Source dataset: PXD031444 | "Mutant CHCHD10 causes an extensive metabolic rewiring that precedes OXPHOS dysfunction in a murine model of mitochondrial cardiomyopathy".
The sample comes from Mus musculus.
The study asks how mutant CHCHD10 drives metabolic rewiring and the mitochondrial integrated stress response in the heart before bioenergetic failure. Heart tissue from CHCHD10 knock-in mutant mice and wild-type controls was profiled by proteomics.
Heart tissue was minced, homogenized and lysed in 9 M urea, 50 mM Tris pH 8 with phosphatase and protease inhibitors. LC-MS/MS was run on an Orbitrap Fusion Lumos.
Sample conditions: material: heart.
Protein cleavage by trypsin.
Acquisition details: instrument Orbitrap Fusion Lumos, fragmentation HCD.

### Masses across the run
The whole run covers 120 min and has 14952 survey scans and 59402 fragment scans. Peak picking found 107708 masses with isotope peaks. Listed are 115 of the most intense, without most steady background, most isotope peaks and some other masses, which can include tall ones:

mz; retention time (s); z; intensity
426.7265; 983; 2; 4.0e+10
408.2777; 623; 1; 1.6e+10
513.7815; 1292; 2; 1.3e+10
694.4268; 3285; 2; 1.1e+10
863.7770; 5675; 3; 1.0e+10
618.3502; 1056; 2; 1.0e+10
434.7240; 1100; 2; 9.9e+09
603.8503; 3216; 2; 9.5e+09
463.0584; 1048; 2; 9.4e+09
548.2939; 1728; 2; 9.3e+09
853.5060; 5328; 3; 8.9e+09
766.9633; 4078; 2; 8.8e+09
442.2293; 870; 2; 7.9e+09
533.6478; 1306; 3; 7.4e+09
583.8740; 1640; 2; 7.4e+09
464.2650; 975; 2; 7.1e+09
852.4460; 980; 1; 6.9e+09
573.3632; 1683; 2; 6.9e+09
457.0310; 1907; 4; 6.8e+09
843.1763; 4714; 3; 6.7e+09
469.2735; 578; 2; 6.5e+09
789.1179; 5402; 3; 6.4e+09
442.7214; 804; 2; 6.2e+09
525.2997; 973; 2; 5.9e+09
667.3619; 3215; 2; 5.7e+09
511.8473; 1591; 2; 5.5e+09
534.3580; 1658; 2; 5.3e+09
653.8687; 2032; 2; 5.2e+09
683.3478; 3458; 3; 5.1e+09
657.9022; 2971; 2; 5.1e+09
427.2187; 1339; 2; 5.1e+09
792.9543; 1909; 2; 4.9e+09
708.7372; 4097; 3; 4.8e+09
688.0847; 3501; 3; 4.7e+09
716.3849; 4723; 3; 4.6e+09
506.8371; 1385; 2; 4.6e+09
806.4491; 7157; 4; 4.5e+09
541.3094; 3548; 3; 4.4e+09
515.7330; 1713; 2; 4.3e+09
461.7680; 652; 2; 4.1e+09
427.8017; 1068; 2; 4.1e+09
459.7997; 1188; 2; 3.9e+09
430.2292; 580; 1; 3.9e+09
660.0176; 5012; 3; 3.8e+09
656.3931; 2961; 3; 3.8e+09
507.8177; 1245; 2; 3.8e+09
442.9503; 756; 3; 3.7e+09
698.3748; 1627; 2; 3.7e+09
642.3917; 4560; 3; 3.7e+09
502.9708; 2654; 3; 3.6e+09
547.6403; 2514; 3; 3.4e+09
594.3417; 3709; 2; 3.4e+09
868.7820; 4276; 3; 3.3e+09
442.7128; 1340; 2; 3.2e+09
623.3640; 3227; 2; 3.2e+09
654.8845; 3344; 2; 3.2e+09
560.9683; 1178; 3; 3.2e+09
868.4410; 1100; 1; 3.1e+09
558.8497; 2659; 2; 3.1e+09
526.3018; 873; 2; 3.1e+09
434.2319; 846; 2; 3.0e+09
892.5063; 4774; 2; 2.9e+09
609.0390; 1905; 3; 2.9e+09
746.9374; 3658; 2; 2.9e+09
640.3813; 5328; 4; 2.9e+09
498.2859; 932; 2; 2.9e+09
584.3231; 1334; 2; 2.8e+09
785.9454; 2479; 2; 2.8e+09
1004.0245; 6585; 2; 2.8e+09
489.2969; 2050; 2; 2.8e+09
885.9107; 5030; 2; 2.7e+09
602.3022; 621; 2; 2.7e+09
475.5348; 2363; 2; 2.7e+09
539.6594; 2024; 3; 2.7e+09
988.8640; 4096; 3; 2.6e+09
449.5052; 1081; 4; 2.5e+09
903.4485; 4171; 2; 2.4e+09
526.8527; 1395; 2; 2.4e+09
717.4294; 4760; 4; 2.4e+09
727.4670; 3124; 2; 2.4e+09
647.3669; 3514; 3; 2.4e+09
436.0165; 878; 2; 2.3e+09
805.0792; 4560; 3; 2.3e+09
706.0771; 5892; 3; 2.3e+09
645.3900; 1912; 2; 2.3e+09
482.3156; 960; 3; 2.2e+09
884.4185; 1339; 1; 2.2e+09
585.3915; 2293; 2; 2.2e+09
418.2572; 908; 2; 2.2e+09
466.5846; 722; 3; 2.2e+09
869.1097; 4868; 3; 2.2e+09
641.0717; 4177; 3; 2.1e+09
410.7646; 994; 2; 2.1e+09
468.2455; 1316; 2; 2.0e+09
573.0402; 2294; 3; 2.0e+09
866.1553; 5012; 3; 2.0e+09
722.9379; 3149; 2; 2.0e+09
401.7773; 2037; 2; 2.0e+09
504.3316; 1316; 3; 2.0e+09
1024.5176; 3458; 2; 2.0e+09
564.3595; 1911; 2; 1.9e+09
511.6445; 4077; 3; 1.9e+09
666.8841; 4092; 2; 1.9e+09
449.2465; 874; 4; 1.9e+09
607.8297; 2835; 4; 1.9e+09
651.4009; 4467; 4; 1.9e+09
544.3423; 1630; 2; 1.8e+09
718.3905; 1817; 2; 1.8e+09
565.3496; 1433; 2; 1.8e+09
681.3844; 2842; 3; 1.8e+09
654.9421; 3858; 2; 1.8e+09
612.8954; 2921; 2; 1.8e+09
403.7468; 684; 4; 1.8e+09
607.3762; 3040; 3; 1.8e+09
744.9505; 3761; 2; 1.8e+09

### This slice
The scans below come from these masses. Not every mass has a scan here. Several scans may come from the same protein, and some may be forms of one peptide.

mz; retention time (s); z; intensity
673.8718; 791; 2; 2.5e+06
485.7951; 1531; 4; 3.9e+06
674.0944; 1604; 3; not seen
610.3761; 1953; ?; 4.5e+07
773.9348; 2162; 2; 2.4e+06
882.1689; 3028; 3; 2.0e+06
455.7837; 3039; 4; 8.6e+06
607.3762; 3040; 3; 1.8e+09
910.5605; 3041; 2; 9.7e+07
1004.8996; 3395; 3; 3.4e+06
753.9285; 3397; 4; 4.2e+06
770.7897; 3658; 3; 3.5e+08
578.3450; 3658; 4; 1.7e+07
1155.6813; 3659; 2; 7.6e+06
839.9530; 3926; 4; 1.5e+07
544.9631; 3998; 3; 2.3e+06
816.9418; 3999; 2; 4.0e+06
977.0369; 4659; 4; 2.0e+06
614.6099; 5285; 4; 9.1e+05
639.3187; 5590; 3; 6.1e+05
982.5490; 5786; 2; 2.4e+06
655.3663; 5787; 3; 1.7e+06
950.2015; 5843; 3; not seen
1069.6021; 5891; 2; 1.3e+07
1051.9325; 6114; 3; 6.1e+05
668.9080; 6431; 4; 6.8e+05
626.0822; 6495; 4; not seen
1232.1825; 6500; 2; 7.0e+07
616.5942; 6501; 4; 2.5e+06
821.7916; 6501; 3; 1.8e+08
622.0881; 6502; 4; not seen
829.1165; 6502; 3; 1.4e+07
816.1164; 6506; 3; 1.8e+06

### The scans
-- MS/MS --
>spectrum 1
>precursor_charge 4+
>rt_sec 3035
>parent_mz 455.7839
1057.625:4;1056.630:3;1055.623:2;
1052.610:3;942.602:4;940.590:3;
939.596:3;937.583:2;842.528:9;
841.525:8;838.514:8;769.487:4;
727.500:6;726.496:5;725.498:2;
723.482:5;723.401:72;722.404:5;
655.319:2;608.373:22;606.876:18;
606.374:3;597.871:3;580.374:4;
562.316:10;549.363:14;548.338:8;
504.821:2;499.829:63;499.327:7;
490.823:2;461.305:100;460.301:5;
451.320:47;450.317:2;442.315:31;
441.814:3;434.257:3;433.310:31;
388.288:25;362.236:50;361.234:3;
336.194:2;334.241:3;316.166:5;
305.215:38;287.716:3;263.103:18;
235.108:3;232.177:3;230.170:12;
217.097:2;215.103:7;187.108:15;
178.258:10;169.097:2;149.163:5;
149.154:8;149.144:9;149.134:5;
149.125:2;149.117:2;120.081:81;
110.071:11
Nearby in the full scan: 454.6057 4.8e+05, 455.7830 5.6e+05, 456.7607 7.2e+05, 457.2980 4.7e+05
ID: (+304.21)-GVFDVDK(+304.21)K(+304.21)
How sure: very high
Explained peaks:
| m/z | ion |
|---|---|
| 120.081 | Imm-F |
| 187.108 | DV-28 internal |
| 215.103 | DV internal |
| 235.108 | FD-28 internal |
| 263.103 | FD internal |
| 305.215 | whole tag |
| 334.241 | a1 |
| 362.236 | b1 |
| 433.310 | a2 |
| 442.315 | y2(2+) |
| 451.320 | y1 |
| 461.305 | b2 |
| 490.823 | y3-18(2+) |
| 499.829 | y3(2+) |
| 548.338 | DK(+304.21) internal |
| 549.363 | y4(2+) |
| 580.374 | a3 |
| 597.871 | y5-18(2+) |
| 606.876 | y5(2+) |
| 608.373 | b3 |
| 723.401 | b4 |

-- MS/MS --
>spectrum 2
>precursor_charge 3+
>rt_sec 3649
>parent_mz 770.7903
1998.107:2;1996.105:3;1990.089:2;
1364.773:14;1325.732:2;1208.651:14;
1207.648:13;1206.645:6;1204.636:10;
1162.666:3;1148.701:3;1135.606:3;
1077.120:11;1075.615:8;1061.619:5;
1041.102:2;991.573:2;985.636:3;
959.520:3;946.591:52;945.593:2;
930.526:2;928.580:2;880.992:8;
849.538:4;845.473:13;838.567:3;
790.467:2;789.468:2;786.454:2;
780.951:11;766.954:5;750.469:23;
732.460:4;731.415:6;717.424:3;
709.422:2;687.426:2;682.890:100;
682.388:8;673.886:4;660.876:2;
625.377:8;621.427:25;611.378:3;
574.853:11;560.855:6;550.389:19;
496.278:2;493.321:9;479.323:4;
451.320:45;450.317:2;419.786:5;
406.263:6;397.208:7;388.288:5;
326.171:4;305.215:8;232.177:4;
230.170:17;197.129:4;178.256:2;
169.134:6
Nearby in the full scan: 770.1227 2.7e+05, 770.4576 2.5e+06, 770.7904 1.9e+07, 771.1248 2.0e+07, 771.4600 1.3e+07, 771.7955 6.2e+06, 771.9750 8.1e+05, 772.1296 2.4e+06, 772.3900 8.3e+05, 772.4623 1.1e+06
ID: (+304.21)-TK(+304.21)FYTDPVEAVK(+304.21)
How sure: very high
Explained peaks:
| m/z | ion |
|---|---|
| 169.134 | PV-28 internal |
| 197.129 | PV internal |
| 305.215 | whole tag |
| 326.171 | PVE internal |
| 397.208 | PVEA internal |
| 406.263 | b1 |
| 419.786 | b2(2+) |
| 451.320 | y1 |
| 493.321 | b3(2+) |
| 496.278 | PVEAV internal |
| 550.389 | y2 |
| 574.853 | b4(2+) |
| 621.427 | y3 |
| 625.377 | b5(2+) |
| 673.886 | b6-18(2+) |
| 682.890 | b6(2+) |
| 731.415 | b7(2+) |
| 732.460 | y4-18 |
| 750.469 | y4 |
| 780.951 | b8(2+) |
| 838.567 | b2 |
| 845.473 | b9(2+) |
| 849.538 | y5 |
| 880.992 | b10(2+) |
| 928.580 | y6-18 |
| 930.526 | b11(2+) |
| 946.591 | y6 |
| 985.636 | b3 |
| 1061.619 | y7 |
| 1148.701 | b4 |
| 1162.666 | y8 |
| 1325.732 | y9 |
| 1364.773 | b6 |

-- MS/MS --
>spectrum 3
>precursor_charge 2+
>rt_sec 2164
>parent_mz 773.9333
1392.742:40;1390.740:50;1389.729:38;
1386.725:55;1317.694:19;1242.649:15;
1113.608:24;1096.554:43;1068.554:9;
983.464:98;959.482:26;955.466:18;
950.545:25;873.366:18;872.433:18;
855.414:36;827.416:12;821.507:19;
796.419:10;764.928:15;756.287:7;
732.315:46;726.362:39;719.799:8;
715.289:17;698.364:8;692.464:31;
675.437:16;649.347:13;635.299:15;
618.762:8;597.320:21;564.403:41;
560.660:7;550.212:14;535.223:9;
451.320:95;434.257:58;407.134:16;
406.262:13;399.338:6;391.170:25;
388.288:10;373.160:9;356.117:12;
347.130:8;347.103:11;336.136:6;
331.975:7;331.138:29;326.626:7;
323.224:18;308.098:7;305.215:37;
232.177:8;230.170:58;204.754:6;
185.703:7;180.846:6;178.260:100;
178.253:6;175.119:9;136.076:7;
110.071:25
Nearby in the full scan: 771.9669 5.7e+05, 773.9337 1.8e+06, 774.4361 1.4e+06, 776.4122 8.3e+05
ID: (+304.21)-EYEEQIK(+304.21)
How sure: high
Explained peaks:
| m/z | ion |
|---|---|
| 136.076 | Imm-Y |
| 305.215 | whole tag |
| 406.262 | a1 |
| 434.257 | b1 |
| 451.320 | y1 |
| 550.212 | YEEQ internal |
| 564.403 | y2 |
| 597.320 | b2 |
| 675.437 | y3-17 |
| 692.464 | y3 |
| 698.364 | a3 |
| 726.362 | b3 |
| 764.928 | prec-18(2+) |
| 821.507 | y4 |
| 827.416 | a4 |
| 855.414 | b4 |
| 950.545 | y5 |
| 955.466 | a5 |
| 983.464 | b5 |
| 1068.554 | a6 |
| 1096.554 | b6 |
| 1113.608 | y6 |

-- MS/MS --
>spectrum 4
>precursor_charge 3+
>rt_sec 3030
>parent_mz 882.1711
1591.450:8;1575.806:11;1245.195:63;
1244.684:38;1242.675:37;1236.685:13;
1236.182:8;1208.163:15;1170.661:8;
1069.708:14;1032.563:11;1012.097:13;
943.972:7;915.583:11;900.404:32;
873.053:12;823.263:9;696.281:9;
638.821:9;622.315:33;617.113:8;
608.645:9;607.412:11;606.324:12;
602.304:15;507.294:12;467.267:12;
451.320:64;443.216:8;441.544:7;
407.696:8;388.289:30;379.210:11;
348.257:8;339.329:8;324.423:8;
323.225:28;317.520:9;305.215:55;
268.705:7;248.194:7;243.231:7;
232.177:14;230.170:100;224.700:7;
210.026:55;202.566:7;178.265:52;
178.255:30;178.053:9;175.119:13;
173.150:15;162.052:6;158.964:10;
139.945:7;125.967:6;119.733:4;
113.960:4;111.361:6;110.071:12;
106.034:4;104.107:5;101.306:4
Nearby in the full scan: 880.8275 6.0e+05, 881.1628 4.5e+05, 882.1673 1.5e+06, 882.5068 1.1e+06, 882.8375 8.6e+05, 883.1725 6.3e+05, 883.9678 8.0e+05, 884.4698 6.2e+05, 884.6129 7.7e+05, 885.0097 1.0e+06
ID: no peptide assigned

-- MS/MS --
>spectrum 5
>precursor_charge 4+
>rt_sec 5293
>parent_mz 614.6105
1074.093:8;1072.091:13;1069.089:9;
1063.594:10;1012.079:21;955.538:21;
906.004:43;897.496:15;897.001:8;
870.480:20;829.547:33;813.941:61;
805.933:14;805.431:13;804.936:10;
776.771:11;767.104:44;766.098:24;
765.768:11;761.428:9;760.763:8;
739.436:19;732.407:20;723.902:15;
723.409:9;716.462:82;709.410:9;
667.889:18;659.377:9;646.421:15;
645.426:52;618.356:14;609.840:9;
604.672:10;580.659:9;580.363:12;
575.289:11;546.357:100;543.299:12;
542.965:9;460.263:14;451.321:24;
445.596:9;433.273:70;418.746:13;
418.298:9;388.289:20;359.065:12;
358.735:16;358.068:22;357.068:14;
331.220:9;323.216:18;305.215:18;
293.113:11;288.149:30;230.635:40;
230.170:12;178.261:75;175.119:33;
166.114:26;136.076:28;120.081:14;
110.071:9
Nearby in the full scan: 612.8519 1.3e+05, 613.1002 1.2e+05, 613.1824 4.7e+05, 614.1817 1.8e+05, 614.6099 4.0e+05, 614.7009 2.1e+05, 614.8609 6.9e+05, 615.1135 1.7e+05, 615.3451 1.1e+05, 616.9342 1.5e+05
ID: (+304.21)-QLVAIYEVLK(+304.21)DDERR
How sure: very high
Explained peaks:
| m/z | ion |
|---|---|
| 136.076 | Imm-Y |
| 166.114 | y2(2+) |
| 175.119 | y1 |
| 230.635 | y3(2+) |
| 288.149 | y4(2+) |
| 293.113 | YE internal |
| 305.215 | whole tag |
| 331.220 | y2 |
| 433.273 | b1 |
| 445.596 | y8(3+) |
| 460.263 | y3 |
| 542.965 | y10(3+) |
| 543.299 | y10(3+) iso1 |
| 546.357 | b2 |
| 575.289 | y4 |
| 580.659 | y11(3+) |
| 609.840 | y7-17(2+) |
| 618.356 | y7(2+) |
| 645.426 | b3 |
| 659.377 | y8-17(2+) |
| 667.889 | y8(2+) |
| 716.462 | b4 |
| 723.409 | y9-18(2+) |
| 723.902 | y9-17(2+) |
| 732.407 | y9(2+) |
| 804.936 | y10-18(2+) |
| 805.431 | y10-17(2+) |
| 805.933 | y10-17(2+) iso1 |
| 813.941 | y10(2+) |
| 829.547 | b5 |
| 870.480 | y11(2+) |
| 897.001 | y12-18(2+) |
| 897.496 | y12-17(2+) |
| 906.004 | y12(2+) |
| 955.538 | y13(2+) |
| 1012.079 | y14(2+) |

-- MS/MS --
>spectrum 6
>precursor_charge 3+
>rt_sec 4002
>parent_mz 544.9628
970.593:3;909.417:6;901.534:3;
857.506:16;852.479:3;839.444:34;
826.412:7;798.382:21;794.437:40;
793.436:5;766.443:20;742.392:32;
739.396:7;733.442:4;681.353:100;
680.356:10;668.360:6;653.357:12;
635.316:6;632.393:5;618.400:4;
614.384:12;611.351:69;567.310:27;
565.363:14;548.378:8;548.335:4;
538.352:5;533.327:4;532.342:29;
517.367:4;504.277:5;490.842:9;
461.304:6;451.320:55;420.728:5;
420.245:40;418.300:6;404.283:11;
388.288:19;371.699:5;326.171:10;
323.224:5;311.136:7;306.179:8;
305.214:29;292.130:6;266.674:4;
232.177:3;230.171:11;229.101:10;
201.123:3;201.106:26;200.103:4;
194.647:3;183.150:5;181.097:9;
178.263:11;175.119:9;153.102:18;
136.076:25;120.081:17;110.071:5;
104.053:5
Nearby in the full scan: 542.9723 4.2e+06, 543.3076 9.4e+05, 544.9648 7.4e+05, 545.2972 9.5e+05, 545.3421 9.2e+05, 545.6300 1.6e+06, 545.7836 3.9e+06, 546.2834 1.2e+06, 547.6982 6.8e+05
ID: (+304.21)-N(+0.98)FNLPMC(+57.02)K(+304.21)
How sure: very high
Explained peaks:
| m/z | ion |
|---|---|
| 104.053 | Imm-M |
| 120.081 | Imm-F |
| 201.106 | PM-28 internal |
| 229.101 | PM internal |
| 305.214 | whole tag |
| 306.179 | y2(2+) |
| 371.699 | y3(2+) |
| 420.245 | b1 |
| 451.320 | y1 |
| 567.310 | b2 |
| 611.351 | y2 |
| 653.357 | a3 |
| 681.353 | b3 |
| 742.392 | y3 |
| 766.443 | a4 |
| 794.437 | b4 |
| 839.444 | y4 |

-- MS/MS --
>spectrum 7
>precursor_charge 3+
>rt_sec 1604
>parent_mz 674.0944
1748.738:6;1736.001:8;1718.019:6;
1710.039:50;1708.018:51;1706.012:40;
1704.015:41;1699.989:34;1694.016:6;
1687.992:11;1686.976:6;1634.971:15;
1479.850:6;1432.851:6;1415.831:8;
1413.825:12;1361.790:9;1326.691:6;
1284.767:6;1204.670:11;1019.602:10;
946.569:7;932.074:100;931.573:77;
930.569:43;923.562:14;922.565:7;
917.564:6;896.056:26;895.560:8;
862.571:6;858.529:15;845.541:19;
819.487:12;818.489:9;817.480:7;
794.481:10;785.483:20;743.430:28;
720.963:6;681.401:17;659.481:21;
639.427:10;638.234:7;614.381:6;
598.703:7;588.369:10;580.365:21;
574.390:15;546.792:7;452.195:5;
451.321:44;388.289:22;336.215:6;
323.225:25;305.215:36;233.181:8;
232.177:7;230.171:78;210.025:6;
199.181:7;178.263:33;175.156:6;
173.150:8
ID: LIK(+304.21)GEK(+304.21)YEK(+304.21)
How sure: very high
Explained peaks:
| m/z | ion |
|---|---|
| 199.181 | a2 |
| 305.215 | whole tag |
| 451.321 | y1 |
| 580.365 | y2 |
| 588.369 | y4(2+) |
| 598.703 | y7(3+) |
| 639.427 | b6(2+) |
| 659.481 | b3 |
| 681.401 | y6(2+) |
| 720.963 | b7(2+) |
| 743.430 | y3 |
| 785.483 | b8(2+) |
| 845.541 | b5 |
| 1361.790 | y6 |

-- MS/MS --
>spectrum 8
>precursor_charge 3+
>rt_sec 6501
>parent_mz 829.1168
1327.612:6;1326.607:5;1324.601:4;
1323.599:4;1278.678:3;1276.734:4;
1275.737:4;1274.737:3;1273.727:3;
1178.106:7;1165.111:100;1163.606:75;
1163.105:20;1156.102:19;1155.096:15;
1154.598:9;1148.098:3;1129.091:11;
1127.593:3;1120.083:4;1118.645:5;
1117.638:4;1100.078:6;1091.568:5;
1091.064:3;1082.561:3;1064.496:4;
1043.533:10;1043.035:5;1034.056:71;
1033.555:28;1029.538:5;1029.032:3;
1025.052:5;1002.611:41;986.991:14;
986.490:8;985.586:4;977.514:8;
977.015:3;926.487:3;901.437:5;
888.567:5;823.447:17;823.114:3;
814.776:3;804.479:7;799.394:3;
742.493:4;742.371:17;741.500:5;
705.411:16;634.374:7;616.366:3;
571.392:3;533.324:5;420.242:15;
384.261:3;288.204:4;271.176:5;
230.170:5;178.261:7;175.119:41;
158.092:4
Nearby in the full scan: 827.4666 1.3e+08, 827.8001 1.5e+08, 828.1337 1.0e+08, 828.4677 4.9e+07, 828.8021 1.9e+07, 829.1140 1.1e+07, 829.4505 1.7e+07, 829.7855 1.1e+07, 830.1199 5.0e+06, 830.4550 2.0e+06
ID: none found

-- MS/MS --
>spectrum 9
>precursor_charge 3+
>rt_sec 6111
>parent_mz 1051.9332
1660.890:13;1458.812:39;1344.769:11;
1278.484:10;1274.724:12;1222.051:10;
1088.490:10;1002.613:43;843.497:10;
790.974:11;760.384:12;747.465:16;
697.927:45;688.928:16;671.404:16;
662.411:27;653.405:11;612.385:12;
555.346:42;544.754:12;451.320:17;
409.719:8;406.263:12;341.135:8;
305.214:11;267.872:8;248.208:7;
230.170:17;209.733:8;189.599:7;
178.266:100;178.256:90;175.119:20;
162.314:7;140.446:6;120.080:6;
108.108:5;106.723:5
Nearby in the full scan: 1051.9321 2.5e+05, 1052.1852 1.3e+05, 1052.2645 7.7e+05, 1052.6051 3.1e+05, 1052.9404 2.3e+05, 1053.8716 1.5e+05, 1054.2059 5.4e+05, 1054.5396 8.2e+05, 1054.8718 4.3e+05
ID: (+304.21)-TGVK(+304.21)DLTAVSN(+0.98)NAGVDNFGLGLLLR
How sure: moderate
Competing matches: (+304.21)-TGVK(+304.21)DLTAVSNN(+0.98)AGVDNFGLGLLLR [very low]
Explained peaks (top candidate):
| m/z | ion |
|---|---|
| 120.080 | Imm-F |
| 175.119 | y1 |
| 305.214 | whole tag |
| 406.263 | b1 |
| 555.346 | b5(2+) |
| 653.405 | b7-18(2+) |
| 662.411 | b7(2+) |
| 688.928 | b8-18(2+) |
| 697.927 | b8(2+) |
| 747.465 | b9(2+) |
| 790.974 | b10(2+) |
| 1002.613 | y9 |
| 1344.769 | y13 |
| 1458.812 | y14 |

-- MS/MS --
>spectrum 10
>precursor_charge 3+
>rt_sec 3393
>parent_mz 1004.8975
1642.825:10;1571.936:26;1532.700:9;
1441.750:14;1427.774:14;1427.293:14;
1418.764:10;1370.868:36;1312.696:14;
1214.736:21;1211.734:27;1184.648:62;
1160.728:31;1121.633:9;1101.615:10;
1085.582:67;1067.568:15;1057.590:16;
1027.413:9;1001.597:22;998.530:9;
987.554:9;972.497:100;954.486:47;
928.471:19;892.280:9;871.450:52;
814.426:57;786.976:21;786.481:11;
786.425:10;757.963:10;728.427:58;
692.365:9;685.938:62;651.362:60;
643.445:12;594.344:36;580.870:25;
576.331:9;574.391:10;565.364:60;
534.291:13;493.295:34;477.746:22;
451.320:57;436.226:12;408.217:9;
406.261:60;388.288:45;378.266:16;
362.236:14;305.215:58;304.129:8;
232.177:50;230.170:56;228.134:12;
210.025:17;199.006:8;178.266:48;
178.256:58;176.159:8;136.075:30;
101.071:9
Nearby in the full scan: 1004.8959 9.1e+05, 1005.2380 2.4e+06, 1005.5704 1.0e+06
ID: (+304.21)-TSTGYGTLVQEGGSPIK(+304.21)YNK(+304.21)
How sure: very high
Explained peaks:
| m/z | ion |
|---|---|
| 101.071 | Imm-Q |
| 136.075 | Imm-Y |
| 228.134 | VQ internal |
| 305.215 | whole tag |
| 378.266 | a1 |
| 406.261 | b1 |
| 451.320 | y1 |
| 493.295 | b2 |
| 565.364 | y2 |
| 576.331 | b3-18 |
| 580.870 | y4(2+) |
| 594.344 | b3 |
| 643.445 | PIK(+304.21) internal |
| 651.362 | b4 |
| 685.938 | y6(2+) |
| 728.427 | y3 |
| 757.963 | y8(2+) |
| 786.481 | y9(2+) |
| 786.976 | y9(2+) iso1 |
| 814.426 | b5 |
| 871.450 | b6 |
| 954.486 | b7-18 |
| 972.497 | b7 |
| 1057.590 | a8 |
| 1067.568 | b8-18 |
| 1085.582 | b8 |
| 1160.728 | y4 |
| 1184.648 | b9 |
| 1370.868 | y6 |
| 1441.750 | b11 |
| 1571.936 | y9 |
| 1642.825 | b14 |

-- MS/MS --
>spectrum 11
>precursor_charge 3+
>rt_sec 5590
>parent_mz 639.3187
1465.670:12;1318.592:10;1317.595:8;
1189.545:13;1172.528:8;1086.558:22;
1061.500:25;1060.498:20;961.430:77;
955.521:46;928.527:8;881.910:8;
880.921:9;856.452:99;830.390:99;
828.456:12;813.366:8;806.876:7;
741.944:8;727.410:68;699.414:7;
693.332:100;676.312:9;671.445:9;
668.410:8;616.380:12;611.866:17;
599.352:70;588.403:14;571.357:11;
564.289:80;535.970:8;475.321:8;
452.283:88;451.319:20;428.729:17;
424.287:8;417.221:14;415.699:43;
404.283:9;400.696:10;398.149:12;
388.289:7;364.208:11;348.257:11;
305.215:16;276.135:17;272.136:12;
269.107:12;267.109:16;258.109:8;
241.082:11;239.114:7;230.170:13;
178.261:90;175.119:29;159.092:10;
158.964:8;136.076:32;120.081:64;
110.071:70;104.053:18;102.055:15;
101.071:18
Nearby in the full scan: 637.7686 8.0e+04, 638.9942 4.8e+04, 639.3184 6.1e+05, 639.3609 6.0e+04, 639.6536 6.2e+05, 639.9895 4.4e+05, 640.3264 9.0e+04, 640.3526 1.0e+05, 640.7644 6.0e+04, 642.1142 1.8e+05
ID: (+304.21)-FFQEVMHEFQNR
How sure: very high
Explained peaks:
| m/z | ion |
|---|---|
| 101.071 | Imm-Q |
| 102.055 | Imm-E |
| 104.053 | Imm-M |
| 110.071 | Imm-H |
| 120.081 | Imm-F |
| 175.119 | y1 |
| 239.114 | HE-28 internal |
| 258.109 | QE internal |
| 267.109 | HE internal |
| 269.107 | MH internal |
| 272.136 | y2-17 |
| 276.135 | FQ internal |
| 305.215 | whole tag |
| 398.149 | MHE internal |
| 415.699 | y6(2+) |
| 417.221 | y3 |
| 424.287 | a1 |
| 452.283 | b1 |
| 564.289 | y4 |
| 571.357 | a2 |
| 599.352 | b2 |
| 693.332 | y5 |
| 699.414 | a3 |
| 727.410 | b3 |
| 813.366 | y6-17 |
| 828.456 | a4 |
| 830.390 | y6 |
| 856.452 | b4 |
| 955.521 | b5 |
| 961.430 | y7 |
| 1060.498 | y8 |
| 1061.500 | y8 iso1 |
| 1086.558 | b6 |
| 1189.545 | y9 |
| 1317.595 | y10 |
| 1318.592 | y10 iso1 |

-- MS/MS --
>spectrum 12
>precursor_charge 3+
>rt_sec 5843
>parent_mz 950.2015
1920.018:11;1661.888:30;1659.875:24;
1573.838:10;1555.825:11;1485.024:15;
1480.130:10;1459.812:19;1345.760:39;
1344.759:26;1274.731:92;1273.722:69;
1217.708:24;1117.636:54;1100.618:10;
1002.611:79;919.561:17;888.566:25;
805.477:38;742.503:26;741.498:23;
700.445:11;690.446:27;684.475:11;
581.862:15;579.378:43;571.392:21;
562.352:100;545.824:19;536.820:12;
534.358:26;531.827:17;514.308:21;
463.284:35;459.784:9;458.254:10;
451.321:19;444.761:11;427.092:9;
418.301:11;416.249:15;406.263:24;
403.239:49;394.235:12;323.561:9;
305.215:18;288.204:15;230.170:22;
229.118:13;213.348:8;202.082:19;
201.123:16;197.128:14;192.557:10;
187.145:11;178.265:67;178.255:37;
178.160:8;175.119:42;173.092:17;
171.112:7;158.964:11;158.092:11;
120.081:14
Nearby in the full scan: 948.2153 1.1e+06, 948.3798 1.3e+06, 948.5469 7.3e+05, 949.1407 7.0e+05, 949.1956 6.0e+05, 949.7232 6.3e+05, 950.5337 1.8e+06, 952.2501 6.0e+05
ID: TGVK(+304.21)DLTAVSNNAGVDNFGLGLLLR
How sure: very high
Explained peaks:
| m/z | ion |
|---|---|
| 120.081 | Imm-F |
| 158.092 | y1-17 |
| 171.112 | AV internal |
| 173.092 | TA internal |
| 175.119 | y1 |
| 201.123 | DL-28 internal |
| 202.082 | SN internal |
| 229.118 | DL internal |
| 288.204 | y2 |
| 305.215 | whole tag |
| 394.235 | b5-18(2+) |
| 403.239 | b5(2+) |
| 459.784 | b6(2+) |
| 536.820 | b8-18(2+) |
| 545.824 | b8(2+) |
| 571.392 | y5 |
| 684.475 | y6 |
| 690.446 | b4 |
| 741.498 | y7 |
| 805.477 | b5 |
| 888.566 | y8 |
| 1002.611 | y9 |
| 1100.618 | y10-17 |
| 1117.636 | y10 |
| 1273.722 | y12 |
| 1274.731 | y12 iso1 |
| 1344.759 | y13 |
| 1345.760 | y23(2+) |
| 1555.825 | y15-17 |
| 1659.875 | y16 |

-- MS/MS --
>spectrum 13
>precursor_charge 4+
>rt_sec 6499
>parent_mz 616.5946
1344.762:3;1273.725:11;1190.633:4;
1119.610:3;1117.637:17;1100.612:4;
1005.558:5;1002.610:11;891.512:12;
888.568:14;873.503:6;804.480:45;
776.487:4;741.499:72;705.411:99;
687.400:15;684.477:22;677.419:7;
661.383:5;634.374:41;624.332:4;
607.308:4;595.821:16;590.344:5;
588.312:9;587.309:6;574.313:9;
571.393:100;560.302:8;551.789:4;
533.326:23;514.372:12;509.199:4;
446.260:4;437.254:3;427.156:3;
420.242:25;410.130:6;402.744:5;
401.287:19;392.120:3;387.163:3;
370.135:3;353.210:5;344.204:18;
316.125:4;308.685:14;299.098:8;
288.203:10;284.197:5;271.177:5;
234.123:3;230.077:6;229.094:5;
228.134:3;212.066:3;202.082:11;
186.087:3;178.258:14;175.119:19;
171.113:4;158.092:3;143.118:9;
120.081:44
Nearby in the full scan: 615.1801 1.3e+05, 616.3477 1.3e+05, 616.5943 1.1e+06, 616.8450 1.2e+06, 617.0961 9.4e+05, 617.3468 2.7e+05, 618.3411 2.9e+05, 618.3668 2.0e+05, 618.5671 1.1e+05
Against scan 12, this peptide measures about 385.23 Da lighter. The peaks in common include that scan's y5, y6, y7, y8, y9, y10, y12 and y13. Moved by the same mass: scan 12's b5 to 420.242 (b1 here).
ID: (+304.21)-DLTAVSNNAGVDNFGLGLLLR
How sure: very high
Explained peaks:
| m/z | ion |
|---|---|
| 120.081 | Imm-F |
| 143.118 | AV-28 internal |
| 158.092 | y1-17 |
| 171.113 | AV internal |
| 175.119 | y1 |
| 186.087 | NA internal |
| 202.082 | SN internal |
| 228.134 | AGV internal |
| 229.094 | NN internal |
| 230.077 | DN internal |
| 271.177 | y2-17 |
| 284.197 | LGL internal |
| 288.203 | y2 |
| 316.125 | SNN internal |
| 387.163 | SNNA internal |
| 401.287 | y3 |
| 420.242 | b1 |
| 514.372 | y4 |
| 533.326 | b2 |
| 571.393 | y5 |
| 634.374 | b3 |
| 677.419 | a4 |
| 684.477 | y6 |
| 687.400 | b4-18 |
| 705.411 | b4 |
| 741.499 | y7 |
| 776.487 | a5 |
| 804.480 | b5 |
| 873.503 | b6-18 |
| 888.568 | y8 |
| 891.512 | b6 |
| 1002.610 | y9 |
| 1005.558 | b7 |
| 1100.612 | y10-17 |
| 1117.637 | y10 |
| 1190.633 | b9 |
| 1273.725 | y12 |
| 1344.762 | y13 |

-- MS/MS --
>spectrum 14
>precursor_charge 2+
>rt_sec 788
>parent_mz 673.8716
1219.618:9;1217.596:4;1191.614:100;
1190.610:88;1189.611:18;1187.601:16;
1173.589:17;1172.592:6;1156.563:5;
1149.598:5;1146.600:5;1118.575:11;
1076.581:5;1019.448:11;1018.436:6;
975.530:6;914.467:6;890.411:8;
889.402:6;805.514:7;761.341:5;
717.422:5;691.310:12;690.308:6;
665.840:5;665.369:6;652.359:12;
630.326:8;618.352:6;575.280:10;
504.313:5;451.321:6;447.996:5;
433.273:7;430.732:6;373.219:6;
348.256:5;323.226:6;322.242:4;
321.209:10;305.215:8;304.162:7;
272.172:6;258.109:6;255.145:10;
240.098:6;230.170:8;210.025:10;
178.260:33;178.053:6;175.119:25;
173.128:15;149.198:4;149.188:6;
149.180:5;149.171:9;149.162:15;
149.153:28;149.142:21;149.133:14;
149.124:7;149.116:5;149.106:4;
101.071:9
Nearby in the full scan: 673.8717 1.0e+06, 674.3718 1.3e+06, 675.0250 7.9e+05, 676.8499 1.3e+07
ID: (+304.21)-QANVQETPR
How sure: high
Explained peaks:
| m/z | ion |
|---|---|
| 101.071 | Imm-Q |
| 175.119 | y1 |
| 255.145 | y2-17 |
| 272.172 | y2 |
| 305.215 | whole tag |
| 373.219 | y3 |
| 433.273 | b1 |
| 504.313 | b2 |
| 618.352 | b3 |
| 630.326 | y5 |
| 717.422 | b4 |
| 914.467 | y8 |

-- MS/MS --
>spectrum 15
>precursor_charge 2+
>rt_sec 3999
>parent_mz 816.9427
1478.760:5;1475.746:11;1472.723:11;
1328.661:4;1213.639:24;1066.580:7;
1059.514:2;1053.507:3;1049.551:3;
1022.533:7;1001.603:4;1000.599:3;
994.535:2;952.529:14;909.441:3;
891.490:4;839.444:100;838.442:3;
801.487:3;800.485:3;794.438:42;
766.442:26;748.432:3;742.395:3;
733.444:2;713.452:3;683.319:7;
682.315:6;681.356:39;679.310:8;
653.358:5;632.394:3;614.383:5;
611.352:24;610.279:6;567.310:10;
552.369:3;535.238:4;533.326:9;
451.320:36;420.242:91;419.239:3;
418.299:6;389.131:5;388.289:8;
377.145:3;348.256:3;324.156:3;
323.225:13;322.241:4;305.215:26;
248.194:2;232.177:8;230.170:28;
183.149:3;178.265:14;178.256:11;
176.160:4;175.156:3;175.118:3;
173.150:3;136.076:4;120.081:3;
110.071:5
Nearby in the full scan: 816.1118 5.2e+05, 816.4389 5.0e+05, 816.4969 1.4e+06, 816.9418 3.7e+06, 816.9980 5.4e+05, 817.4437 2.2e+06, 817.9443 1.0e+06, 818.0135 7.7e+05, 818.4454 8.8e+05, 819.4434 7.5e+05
Same neutral mass as scan 6, in a different charge state and at about the same time. The peaks in common include that scan's b1, b2, b3, b4, y1, y2, y3 and y4.
ID: (+304.21)-N(+0.98)FNLPMC(+57.02)K(+304.21)
How sure: very high
Explained peaks:
| m/z | ion |
|---|---|
| 120.081 | Imm-F |
| 305.215 | whole tag |
| 389.131 | PMC(+57.02) internal |
| 420.242 | b1 |
| 451.320 | y1 |
| 567.310 | b2 |
| 611.352 | y2 |
| 653.358 | a3 |
| 681.356 | b3 |
| 742.395 | y3 |
| 766.442 | a4 |
| 794.438 | b4 |
| 839.444 | y4 |
| 891.490 | b5 |
| 952.529 | y5 |
| 994.535 | a6 |
| 1022.533 | b6 |
| 1049.551 | y6-17 |
| 1066.580 | y6 |
| 1213.639 | y7 |

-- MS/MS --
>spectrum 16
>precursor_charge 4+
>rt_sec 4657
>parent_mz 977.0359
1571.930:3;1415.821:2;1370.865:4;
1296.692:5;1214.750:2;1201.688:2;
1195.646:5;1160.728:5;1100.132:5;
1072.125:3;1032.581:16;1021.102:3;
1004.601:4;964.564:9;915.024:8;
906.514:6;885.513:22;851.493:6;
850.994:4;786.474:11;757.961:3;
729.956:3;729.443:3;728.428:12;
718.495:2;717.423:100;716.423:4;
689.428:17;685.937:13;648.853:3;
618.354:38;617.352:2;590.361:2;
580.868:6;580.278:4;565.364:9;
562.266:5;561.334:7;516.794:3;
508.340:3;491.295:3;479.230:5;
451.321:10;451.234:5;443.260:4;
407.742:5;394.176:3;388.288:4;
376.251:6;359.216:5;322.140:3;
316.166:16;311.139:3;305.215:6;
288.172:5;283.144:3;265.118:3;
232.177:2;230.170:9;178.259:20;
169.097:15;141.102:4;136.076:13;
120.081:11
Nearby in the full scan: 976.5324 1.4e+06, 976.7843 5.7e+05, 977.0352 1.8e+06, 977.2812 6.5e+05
ID: (+304.21)-AGGAGVPAFYTSTGYGTLVQEGGSPIK(+304.21)YNK(+304.21) at M+2
How sure: very high
Explained peaks:
| m/z | ion |
|---|---|
| 120.081 | Imm-F |
| 136.076 | Imm-Y |
| 141.102 | PA-28 internal |
| 169.097 | PA internal |
| 265.118 | YT internal |
| 283.144 | FY-28 internal |
| 305.215 | whole tag |
| 311.139 | FY internal |
| 316.166 | PAF internal |
| 322.140 | TGY internal |
| 376.251 | b1 |
| 451.321 | y1 |
| 479.230 | PAFY internal |
| 561.334 | b4 |
| 565.364 | y2 |
| 580.278 | PAFYT internal |
| 580.868 | y4(2+) |
| 590.361 | a5 |
| 618.354 | b5 |
| 685.937 | y6(2+) |
| 689.428 | a6 |
| 717.423 | b6 |
| 728.428 | y3 |
| 757.961 | y8(2+) |
| 786.474 | y9(2+) |
| 850.994 | y10(2+) |
| 851.493 | y10(2+) iso1 |
| 885.513 | b8 |
| 906.514 | y11-17(2+) |
| 915.024 | y11(2+) |
| 964.564 | y12(2+) |
| 1021.102 | y13(2+) |
| 1032.581 | b9 |
| 1100.132 | y15(2+) |
| 1160.728 | y4 |
| 1195.646 | b10 |
| 1296.692 | b11 |
| 1370.865 | y6 |
| 1571.930 | y9 |

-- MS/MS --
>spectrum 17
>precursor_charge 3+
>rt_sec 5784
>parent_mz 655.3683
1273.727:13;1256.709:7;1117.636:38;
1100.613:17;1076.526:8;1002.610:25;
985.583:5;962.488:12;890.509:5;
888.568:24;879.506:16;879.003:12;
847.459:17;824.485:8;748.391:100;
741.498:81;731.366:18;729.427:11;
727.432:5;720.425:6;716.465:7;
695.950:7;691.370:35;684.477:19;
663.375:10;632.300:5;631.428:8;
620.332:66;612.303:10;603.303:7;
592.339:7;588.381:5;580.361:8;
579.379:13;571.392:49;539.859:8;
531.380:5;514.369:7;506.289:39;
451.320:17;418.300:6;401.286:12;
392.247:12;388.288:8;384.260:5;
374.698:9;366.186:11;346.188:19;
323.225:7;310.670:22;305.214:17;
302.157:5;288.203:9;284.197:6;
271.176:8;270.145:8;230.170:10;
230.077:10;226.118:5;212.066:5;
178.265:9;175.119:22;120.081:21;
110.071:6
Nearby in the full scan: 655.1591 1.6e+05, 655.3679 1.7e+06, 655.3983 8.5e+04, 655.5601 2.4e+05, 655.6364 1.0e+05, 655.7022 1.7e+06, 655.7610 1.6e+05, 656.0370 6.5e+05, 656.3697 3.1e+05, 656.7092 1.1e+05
Against scan 13, the neutral mass is about 499.27 Da lighter. Shared peaks include that scan's y4, y5, y6, y7, y8, y9, y10 and y12. Moved by the same mass: scan 13's b6 to 392.247 (b1 here), b7 to 506.289 (b2 here), b9 to 691.370 (b4 here).
ID: (+304.21)-SNNAGVDNFGLGLLLR
How sure: very high
Explained peaks:
| m/z | ion |
|---|---|
| 120.081 | Imm-F |
| 175.119 | y1 |
| 230.077 | DN internal |
| 271.176 | y2-17 |
| 284.197 | LGL internal |
| 288.203 | y2 |
| 305.214 | whole tag |
| 384.260 | y3-17 |
| 392.247 | b1 |
| 401.286 | y3 |
| 506.289 | b2 |
| 514.369 | y4 |
| 571.392 | y5 |
| 592.339 | a3 |
| 603.303 | b3-17 |
| 620.332 | b3 |
| 663.375 | a4 |
| 684.477 | y6 |
| 691.370 | b4 |
| 731.366 | b5-17 |
| 741.498 | y7 |
| 748.391 | b5 |
| 847.459 | b6 |
| 888.568 | y8 |
| 962.488 | b7 |
| 985.583 | y9-17 |
| 1002.610 | y9 |
| 1076.526 | b8 |
| 1100.613 | y10-17 |
| 1117.636 | y10 |
| 1256.709 | y12-17 |
| 1273.727 | y12 |

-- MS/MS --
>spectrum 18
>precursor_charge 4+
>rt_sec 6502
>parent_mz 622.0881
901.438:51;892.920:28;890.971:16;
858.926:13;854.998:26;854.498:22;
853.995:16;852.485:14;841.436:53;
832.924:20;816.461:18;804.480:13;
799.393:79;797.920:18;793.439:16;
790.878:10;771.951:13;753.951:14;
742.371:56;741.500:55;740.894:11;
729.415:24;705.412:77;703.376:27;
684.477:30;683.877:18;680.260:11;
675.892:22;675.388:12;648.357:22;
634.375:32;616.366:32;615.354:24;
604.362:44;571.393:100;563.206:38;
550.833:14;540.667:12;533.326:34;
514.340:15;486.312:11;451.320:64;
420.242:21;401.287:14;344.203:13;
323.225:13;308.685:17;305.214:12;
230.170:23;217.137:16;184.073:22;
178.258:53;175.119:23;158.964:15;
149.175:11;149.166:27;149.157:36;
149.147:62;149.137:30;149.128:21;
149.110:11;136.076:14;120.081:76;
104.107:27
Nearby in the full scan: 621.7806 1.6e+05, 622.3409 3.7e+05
Compared with scan 13, this peptide measures about 21.97 Da heavier. Shared peaks include that scan's b3, b4, b5, y1, y3, y5, y6 and y7.
ID: (+304.21)-DLTAVSNNAGVDNFGLGLLLR with a sodium ion in place of a proton (+21.982 Da) (unlocalised)
How sure: high
Explained peaks:
| m/z | ion |
|---|---|
| 120.081 | Imm-F |
| 175.119 | y1 |
| 305.214 | whole tag |
| 401.287 | y3 |
| 420.242 | b1 |
| 533.326 | b2 |
| 571.393 | y5 |
| 616.366 | b3-18 |
| 634.375 | b3 |
| 648.357 | y12(2+) |
| 683.877 | y13(2+) |
| 684.477 | y6 |
| 705.412 | b4 |
| 740.894 | y14(2+) |
| 741.500 | y7 |
| 797.920 | y15(2+) |
| 804.480 | b5 |
| 832.924 | y16-17(2+) |
| 841.436 | y16(2+) |
| 890.971 | y17(2+) |

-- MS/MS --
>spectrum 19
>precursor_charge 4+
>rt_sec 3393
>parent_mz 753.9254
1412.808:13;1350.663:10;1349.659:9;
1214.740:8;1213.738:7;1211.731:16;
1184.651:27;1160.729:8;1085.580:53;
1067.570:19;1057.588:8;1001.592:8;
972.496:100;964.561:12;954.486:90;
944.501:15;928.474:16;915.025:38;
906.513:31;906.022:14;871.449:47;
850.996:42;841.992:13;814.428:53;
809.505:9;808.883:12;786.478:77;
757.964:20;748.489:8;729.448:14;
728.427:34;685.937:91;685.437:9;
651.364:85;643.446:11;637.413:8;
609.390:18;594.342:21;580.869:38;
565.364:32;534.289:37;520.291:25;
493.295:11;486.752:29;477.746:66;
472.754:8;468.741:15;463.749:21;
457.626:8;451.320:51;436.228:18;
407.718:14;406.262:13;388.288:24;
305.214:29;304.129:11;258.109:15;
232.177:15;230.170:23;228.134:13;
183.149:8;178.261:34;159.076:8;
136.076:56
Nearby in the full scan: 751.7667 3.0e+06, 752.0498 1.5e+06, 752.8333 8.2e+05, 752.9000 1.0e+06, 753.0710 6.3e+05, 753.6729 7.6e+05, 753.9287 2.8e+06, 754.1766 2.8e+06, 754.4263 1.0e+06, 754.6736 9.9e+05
Same neutral mass as scan 10, at another charge and at about the same time. Shared peaks include that scan's y1, y2, y3, y4, y4(2+), y6(2+), y8(2+) and y9(2+).
ID: (+304.21)-TSTGYGTLVQEGGSPIK(+304.21)YNK(+304.21)
How sure: very high
Explained peaks:
| m/z | ion |
|---|---|
| 136.076 | Imm-Y |
| 159.076 | TG internal |
| 228.134 | VQ internal |
| 258.109 | QE internal |
| 305.214 | whole tag |
| 406.262 | b1 |
| 451.320 | y1 |
| 457.626 | y6(3+) |
| 493.295 | b2 |
| 565.364 | y2 |
| 580.869 | y4(2+) |
| 594.342 | b3 |
| 637.413 | y5(2+) |
| 643.446 | PIK(+304.21) internal |
| 651.364 | b4 |
| 685.937 | y6(2+) |
| 728.427 | y3 |
| 729.448 | y7(2+) |
| 757.964 | y8(2+) |
| 786.478 | y9(2+) |
| 814.428 | b5 |
| 841.992 | y10-18(2+) |
| 850.996 | y10(2+) |
| 871.449 | b6 |
| 906.022 | y11-18(2+) |
| 906.513 | y11-17(2+) |
| 915.025 | y11(2+) |
| 944.501 | a7 |
| 954.486 | b7-18 |
| 964.561 | y12(2+) |
| 972.496 | b7 |
| 1057.588 | a8 |
| 1067.570 | b8-18 |
| 1085.580 | b8 |
| 1160.729 | y4 |
| 1184.651 | b9 |

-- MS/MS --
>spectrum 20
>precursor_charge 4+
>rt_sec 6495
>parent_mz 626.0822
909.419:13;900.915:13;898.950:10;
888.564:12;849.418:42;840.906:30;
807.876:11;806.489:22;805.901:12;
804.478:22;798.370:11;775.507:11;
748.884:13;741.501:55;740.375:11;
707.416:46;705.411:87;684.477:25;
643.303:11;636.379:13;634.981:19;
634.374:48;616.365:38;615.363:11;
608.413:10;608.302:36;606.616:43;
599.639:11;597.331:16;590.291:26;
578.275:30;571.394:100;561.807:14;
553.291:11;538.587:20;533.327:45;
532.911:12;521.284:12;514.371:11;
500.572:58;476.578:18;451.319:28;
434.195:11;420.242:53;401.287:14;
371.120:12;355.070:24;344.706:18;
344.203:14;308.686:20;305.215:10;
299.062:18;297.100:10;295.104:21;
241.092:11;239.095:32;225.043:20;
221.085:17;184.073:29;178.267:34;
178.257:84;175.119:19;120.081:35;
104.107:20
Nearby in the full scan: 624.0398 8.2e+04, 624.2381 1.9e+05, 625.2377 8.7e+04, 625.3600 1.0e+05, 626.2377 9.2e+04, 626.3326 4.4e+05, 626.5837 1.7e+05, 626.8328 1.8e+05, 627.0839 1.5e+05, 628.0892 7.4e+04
Relative to scan 13, this peptide measures about 37.95 Da heavier. Shared peaks include that scan's b5, y1, y3, y4, y5, y6, y7 and y8.
ID: (+304.21)-DLTAVSNNAGVDNFGLGLLLR plus a calcium ion in place of two protons (+37.947 Da), site not determined
How sure: high
Explained peaks:
| m/z | ion |
|---|---|
| 120.081 | Imm-F |
| 175.119 | y1 |
| 305.215 | whole tag |
| 401.287 | y3 |
| 420.242 | b1 |
| 514.371 | y4 |
| 533.327 | b2 |
| 571.394 | y5 |
| 616.365 | b3-18 |
| 634.374 | b3 |
| 684.477 | y6 |
| 705.411 | b4 |
| 741.501 | y7 |
| 748.884 | y14(2+) |
| 804.478 | b5 |
| 805.901 | y15(2+) |
| 840.906 | y16-17(2+) |
| 849.418 | y16(2+) |
| 888.564 | y8 |
| 898.950 | y17(2+) |

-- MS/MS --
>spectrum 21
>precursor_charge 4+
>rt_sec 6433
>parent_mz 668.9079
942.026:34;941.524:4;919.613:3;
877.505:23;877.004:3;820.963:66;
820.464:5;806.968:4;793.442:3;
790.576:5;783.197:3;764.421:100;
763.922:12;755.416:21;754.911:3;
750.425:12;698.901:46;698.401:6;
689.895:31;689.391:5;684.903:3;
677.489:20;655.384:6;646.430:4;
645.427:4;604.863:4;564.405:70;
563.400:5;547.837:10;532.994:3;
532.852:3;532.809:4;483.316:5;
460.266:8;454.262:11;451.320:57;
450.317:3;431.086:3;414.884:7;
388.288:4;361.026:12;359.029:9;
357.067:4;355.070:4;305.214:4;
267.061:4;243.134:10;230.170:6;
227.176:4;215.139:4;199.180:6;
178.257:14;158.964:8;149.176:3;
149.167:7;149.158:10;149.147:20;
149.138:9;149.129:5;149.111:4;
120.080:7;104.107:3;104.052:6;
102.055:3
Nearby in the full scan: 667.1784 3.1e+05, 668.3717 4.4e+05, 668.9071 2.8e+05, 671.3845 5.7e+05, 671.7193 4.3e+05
ID: (+304.21)-K(+304.21)EVENTSMILELIIK(+304.21)
How sure: very high
Explained peaks:
| m/z | ion |
|---|---|
| 102.055 | Imm-E |
| 104.052 | Imm-M |
| 199.180 | IL-28 internal |
| 215.139 | LE-28 internal |
| 227.176 | IL internal |
| 243.134 | LE internal |
| 305.214 | whole tag |
| 451.320 | y1 |
| 483.316 | b3(2+) |
| 547.837 | b4(2+) |
| 564.405 | y2 |
| 604.863 | b5(2+) |
| 655.384 | b6(2+) |
| 677.489 | y3 |
| 689.895 | b7-18(2+) |
| 698.901 | b7(2+) |
| 755.416 | b8-18(2+) |
| 764.421 | b8(2+) |
| 790.576 | y4 |
| 820.963 | b9(2+) |
| 877.505 | b10(2+) |
| 919.613 | y5 |
| 942.026 | b11(2+) |

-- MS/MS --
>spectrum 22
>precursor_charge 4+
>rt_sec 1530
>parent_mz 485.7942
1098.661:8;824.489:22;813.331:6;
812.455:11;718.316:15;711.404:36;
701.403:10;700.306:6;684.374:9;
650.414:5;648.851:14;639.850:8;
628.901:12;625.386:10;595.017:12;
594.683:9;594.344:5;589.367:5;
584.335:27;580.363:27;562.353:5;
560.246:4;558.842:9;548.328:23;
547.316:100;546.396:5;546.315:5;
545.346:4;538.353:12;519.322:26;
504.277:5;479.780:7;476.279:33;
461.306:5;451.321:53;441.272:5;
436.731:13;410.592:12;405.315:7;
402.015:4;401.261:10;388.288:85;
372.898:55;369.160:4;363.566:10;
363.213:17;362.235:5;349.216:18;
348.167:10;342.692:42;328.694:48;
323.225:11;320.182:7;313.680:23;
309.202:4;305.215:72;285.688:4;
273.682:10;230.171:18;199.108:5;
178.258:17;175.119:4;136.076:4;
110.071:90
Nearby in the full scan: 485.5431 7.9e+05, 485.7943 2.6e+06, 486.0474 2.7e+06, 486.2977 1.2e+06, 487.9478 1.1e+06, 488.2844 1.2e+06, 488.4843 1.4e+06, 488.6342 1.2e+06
ID: (+304.21)-GNAHK(+304.21)IMEK(+304.21)
How sure: very high
Explained peaks:
| m/z | ion |
|---|---|
| 110.071 | Imm-H |
| 305.215 | whole tag |
| 342.692 | b4(2+) |
| 349.216 | y6(4+) |
| 362.235 | b1 |
| 372.898 | b5(3+) |
| 410.592 | b6(3+) |
| 451.321 | y1 |
| 476.279 | b2 |
| 519.322 | a3 |
| 546.396 | K(+304.21)I internal |
| 547.316 | b3 |
| 558.842 | b5(2+) |
| 562.353 | y2-18 |
| 580.363 | y2 |
| 628.901 | y5(2+) |
| 684.374 | b4 |
| 711.404 | y3 |
| 824.489 | y4 |
| 1098.661 | b5-18 |

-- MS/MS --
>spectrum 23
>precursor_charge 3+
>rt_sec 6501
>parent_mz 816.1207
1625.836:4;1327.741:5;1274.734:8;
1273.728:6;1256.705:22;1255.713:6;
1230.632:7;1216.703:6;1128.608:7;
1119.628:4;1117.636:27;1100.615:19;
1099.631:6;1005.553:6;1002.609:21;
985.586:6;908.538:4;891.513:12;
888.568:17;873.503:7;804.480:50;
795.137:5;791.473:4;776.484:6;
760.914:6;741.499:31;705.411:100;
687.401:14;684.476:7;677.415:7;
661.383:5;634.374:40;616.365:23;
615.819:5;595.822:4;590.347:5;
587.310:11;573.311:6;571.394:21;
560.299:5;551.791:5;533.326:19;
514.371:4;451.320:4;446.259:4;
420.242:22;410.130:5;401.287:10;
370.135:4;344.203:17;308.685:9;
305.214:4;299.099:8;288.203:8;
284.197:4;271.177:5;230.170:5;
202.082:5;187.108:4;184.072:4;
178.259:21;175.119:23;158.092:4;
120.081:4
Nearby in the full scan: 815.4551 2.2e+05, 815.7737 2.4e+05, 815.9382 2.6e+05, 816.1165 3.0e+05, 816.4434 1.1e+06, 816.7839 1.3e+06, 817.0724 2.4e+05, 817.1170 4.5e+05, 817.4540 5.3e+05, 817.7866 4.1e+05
ID: (+304.21)-DLTAVSNN(-17.03)AGVDNFGLGLLLR
How sure: very low
Explained peaks:
| m/z | ion |
|---|---|
| 120.081 | Imm-F |
| 158.092 | y1-17 |
| 175.119 | y1 |
| 184.072 | SN-18 internal |
| 187.108 | VS internal |
| 202.082 | SN internal |
| 271.177 | y2-17 |
| 284.197 | LGL internal |
| 288.203 | y2 |
| 299.099 | SNN(-17.03) internal |
| 305.214 | whole tag |
| 370.135 | SNN(-17.03)A internal |
| 401.287 | y3 |
| 420.242 | b1 |
| 514.371 | y4 |
| 533.326 | b2 |
| 571.394 | y5 |
| 616.365 | b3-18 |
| 634.374 | b3 |
| 677.415 | a4 |
| 684.476 | y6 |
| 687.401 | b4-18 |
| 705.411 | b4 |
| 741.499 | y7 |
| 776.484 | a5 |
| 804.480 | b5 |
| 873.503 | b6-18 |
| 888.568 | y8 |
| 891.513 | b6 |
| 985.586 | y9-17 |
| 1002.609 | y9 |
| 1005.553 | b7 |
| 1099.631 | y10-18 |
| 1100.615 | y10-17 |
| 1117.636 | y10 |
| 1216.703 | y11 |
| 1230.632 | b10 |
| 1255.713 | y12-18 |
| 1256.705 | y12-17 |
| 1273.728 | y12 |
| 1274.734 | y12 iso1 |
| 1327.741 | y13-17 |
| 1625.836 | y16-17 |

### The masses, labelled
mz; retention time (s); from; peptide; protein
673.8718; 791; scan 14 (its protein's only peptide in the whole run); (+304.21)-QANVQETPR; Smpdl3b (rests on one peptide)
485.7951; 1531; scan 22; (+304.21)-GNAHK(+304.21)IMEK(+304.21); Oxct1
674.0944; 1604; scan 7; LIK(+304.21)GEK(+304.21)YEK(+304.21); Oxct1
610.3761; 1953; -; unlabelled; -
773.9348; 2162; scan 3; (+304.21)-EYEEQIK(+304.21); Gimap4 (or a close relative)
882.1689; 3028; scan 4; unlabelled; -
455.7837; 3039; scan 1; (+304.21)-GVFDVDK(+304.21)K(+304.21); Oxct1
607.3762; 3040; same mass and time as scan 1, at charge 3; (+304.21)-GVFDVDK(+304.21)K(+304.21); Oxct1
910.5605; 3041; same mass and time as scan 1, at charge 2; (+304.21)-GVFDVDK(+304.21)K(+304.21); Oxct1
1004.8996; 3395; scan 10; (+304.21)-TSTGYGTLVQEGGSPIK(+304.21)YNK(+304.21); Oxct1
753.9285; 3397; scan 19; (+304.21)-TSTGYGTLVQEGGSPIK(+304.21)YNK(+304.21); Oxct1
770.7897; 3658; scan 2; (+304.21)-TK(+304.21)FYTDPVEAVK(+304.21); Oxct1
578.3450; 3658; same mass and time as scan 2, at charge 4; (+304.21)-TK(+304.21)FYTDPVEAVK(+304.21); Oxct1
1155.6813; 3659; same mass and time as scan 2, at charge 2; (+304.21)-TK(+304.21)FYTDPVEAVK(+304.21); Oxct1
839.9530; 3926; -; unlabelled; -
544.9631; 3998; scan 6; (+304.21)-N(+0.98)FNLPMC(+57.02)K(+304.21); Oxct1
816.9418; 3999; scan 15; (+304.21)-N(+0.98)FNLPMC(+57.02)K(+304.21); Oxct1
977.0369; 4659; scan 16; (+304.21)-AGGAGVPAFYTSTGYGTLVQEGGSPIK(+304.21)YNK(+304.21) at M+2; Oxct1
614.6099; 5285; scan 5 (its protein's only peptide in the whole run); (+304.21)-QLVAIYEVLK(+304.21)DDERR; Dnajc1 (rests on one peptide)
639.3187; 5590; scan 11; (+304.21)-FFQEVMHEFQNR; Gimap4
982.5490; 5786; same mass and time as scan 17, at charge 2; (+304.21)-SNNAGVDNFGLGLLLR; Oxct1
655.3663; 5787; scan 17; (+304.21)-SNNAGVDNFGLGLLLR; Oxct1
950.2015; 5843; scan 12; TGVK(+304.21)DLTAVSNNAGVDNFGLGLLLR; Oxct1
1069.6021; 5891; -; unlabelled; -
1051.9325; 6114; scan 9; (+304.21)-TGVK(+304.21)DLTAVSN(+0.98)NAGVDNFGLGLLLR (uncertain); Oxct1
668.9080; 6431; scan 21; (+304.21)-K(+304.21)EVENTSMILELIIK(+304.21); Gimap4
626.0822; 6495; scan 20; (+304.21)-DLTAVSNNAGVDNFGLGLLLR plus a calcium ion in place of two protons (+37.947 Da), site not determined; Oxct1
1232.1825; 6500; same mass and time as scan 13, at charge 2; (+304.21)-DLTAVSNNAGVDNFGLGLLLR; Oxct1
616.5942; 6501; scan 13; (+304.21)-DLTAVSNNAGVDNFGLGLLLR; Oxct1
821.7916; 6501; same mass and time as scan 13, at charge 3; (+304.21)-DLTAVSNNAGVDNFGLGLLLR; Oxct1
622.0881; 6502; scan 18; (+304.21)-DLTAVSNNAGVDNFGLGLLLR plus a sodium ion in place of a proton (+21.982 Da), site not determined; Oxct1
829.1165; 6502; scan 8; unlabelled; -
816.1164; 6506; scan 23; (+304.21)-DLTAVSNN(-17.03)AGVDNFGLGLLLR (only a guess); Oxct1, if the peptide is right

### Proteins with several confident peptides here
- Scans 1, 2, 6, 7, 9, 10, 12, 13, 15, 16, 17, 18, 19, 20 and 22: 10 peptides of Succinyl-CoA:3-ketoacid coenzyme A transferase 1, mitochondrial (Oxct1, Q9D0K2). These scans cover residues 40-51, 80-104, 147-176, 229-236, 269-277, 447-455 and 474-481 of its 520 residues. Scan 23 may belong here too.
- Scans 3, 11 and 21: 3 peptides of GTPase IMAP family member 4 (Gimap4, Q99JY3). These scans cover residues 174-185, 258-264 and 299-313 of its 328 residues. 1 of the peptides could also come from a close relative.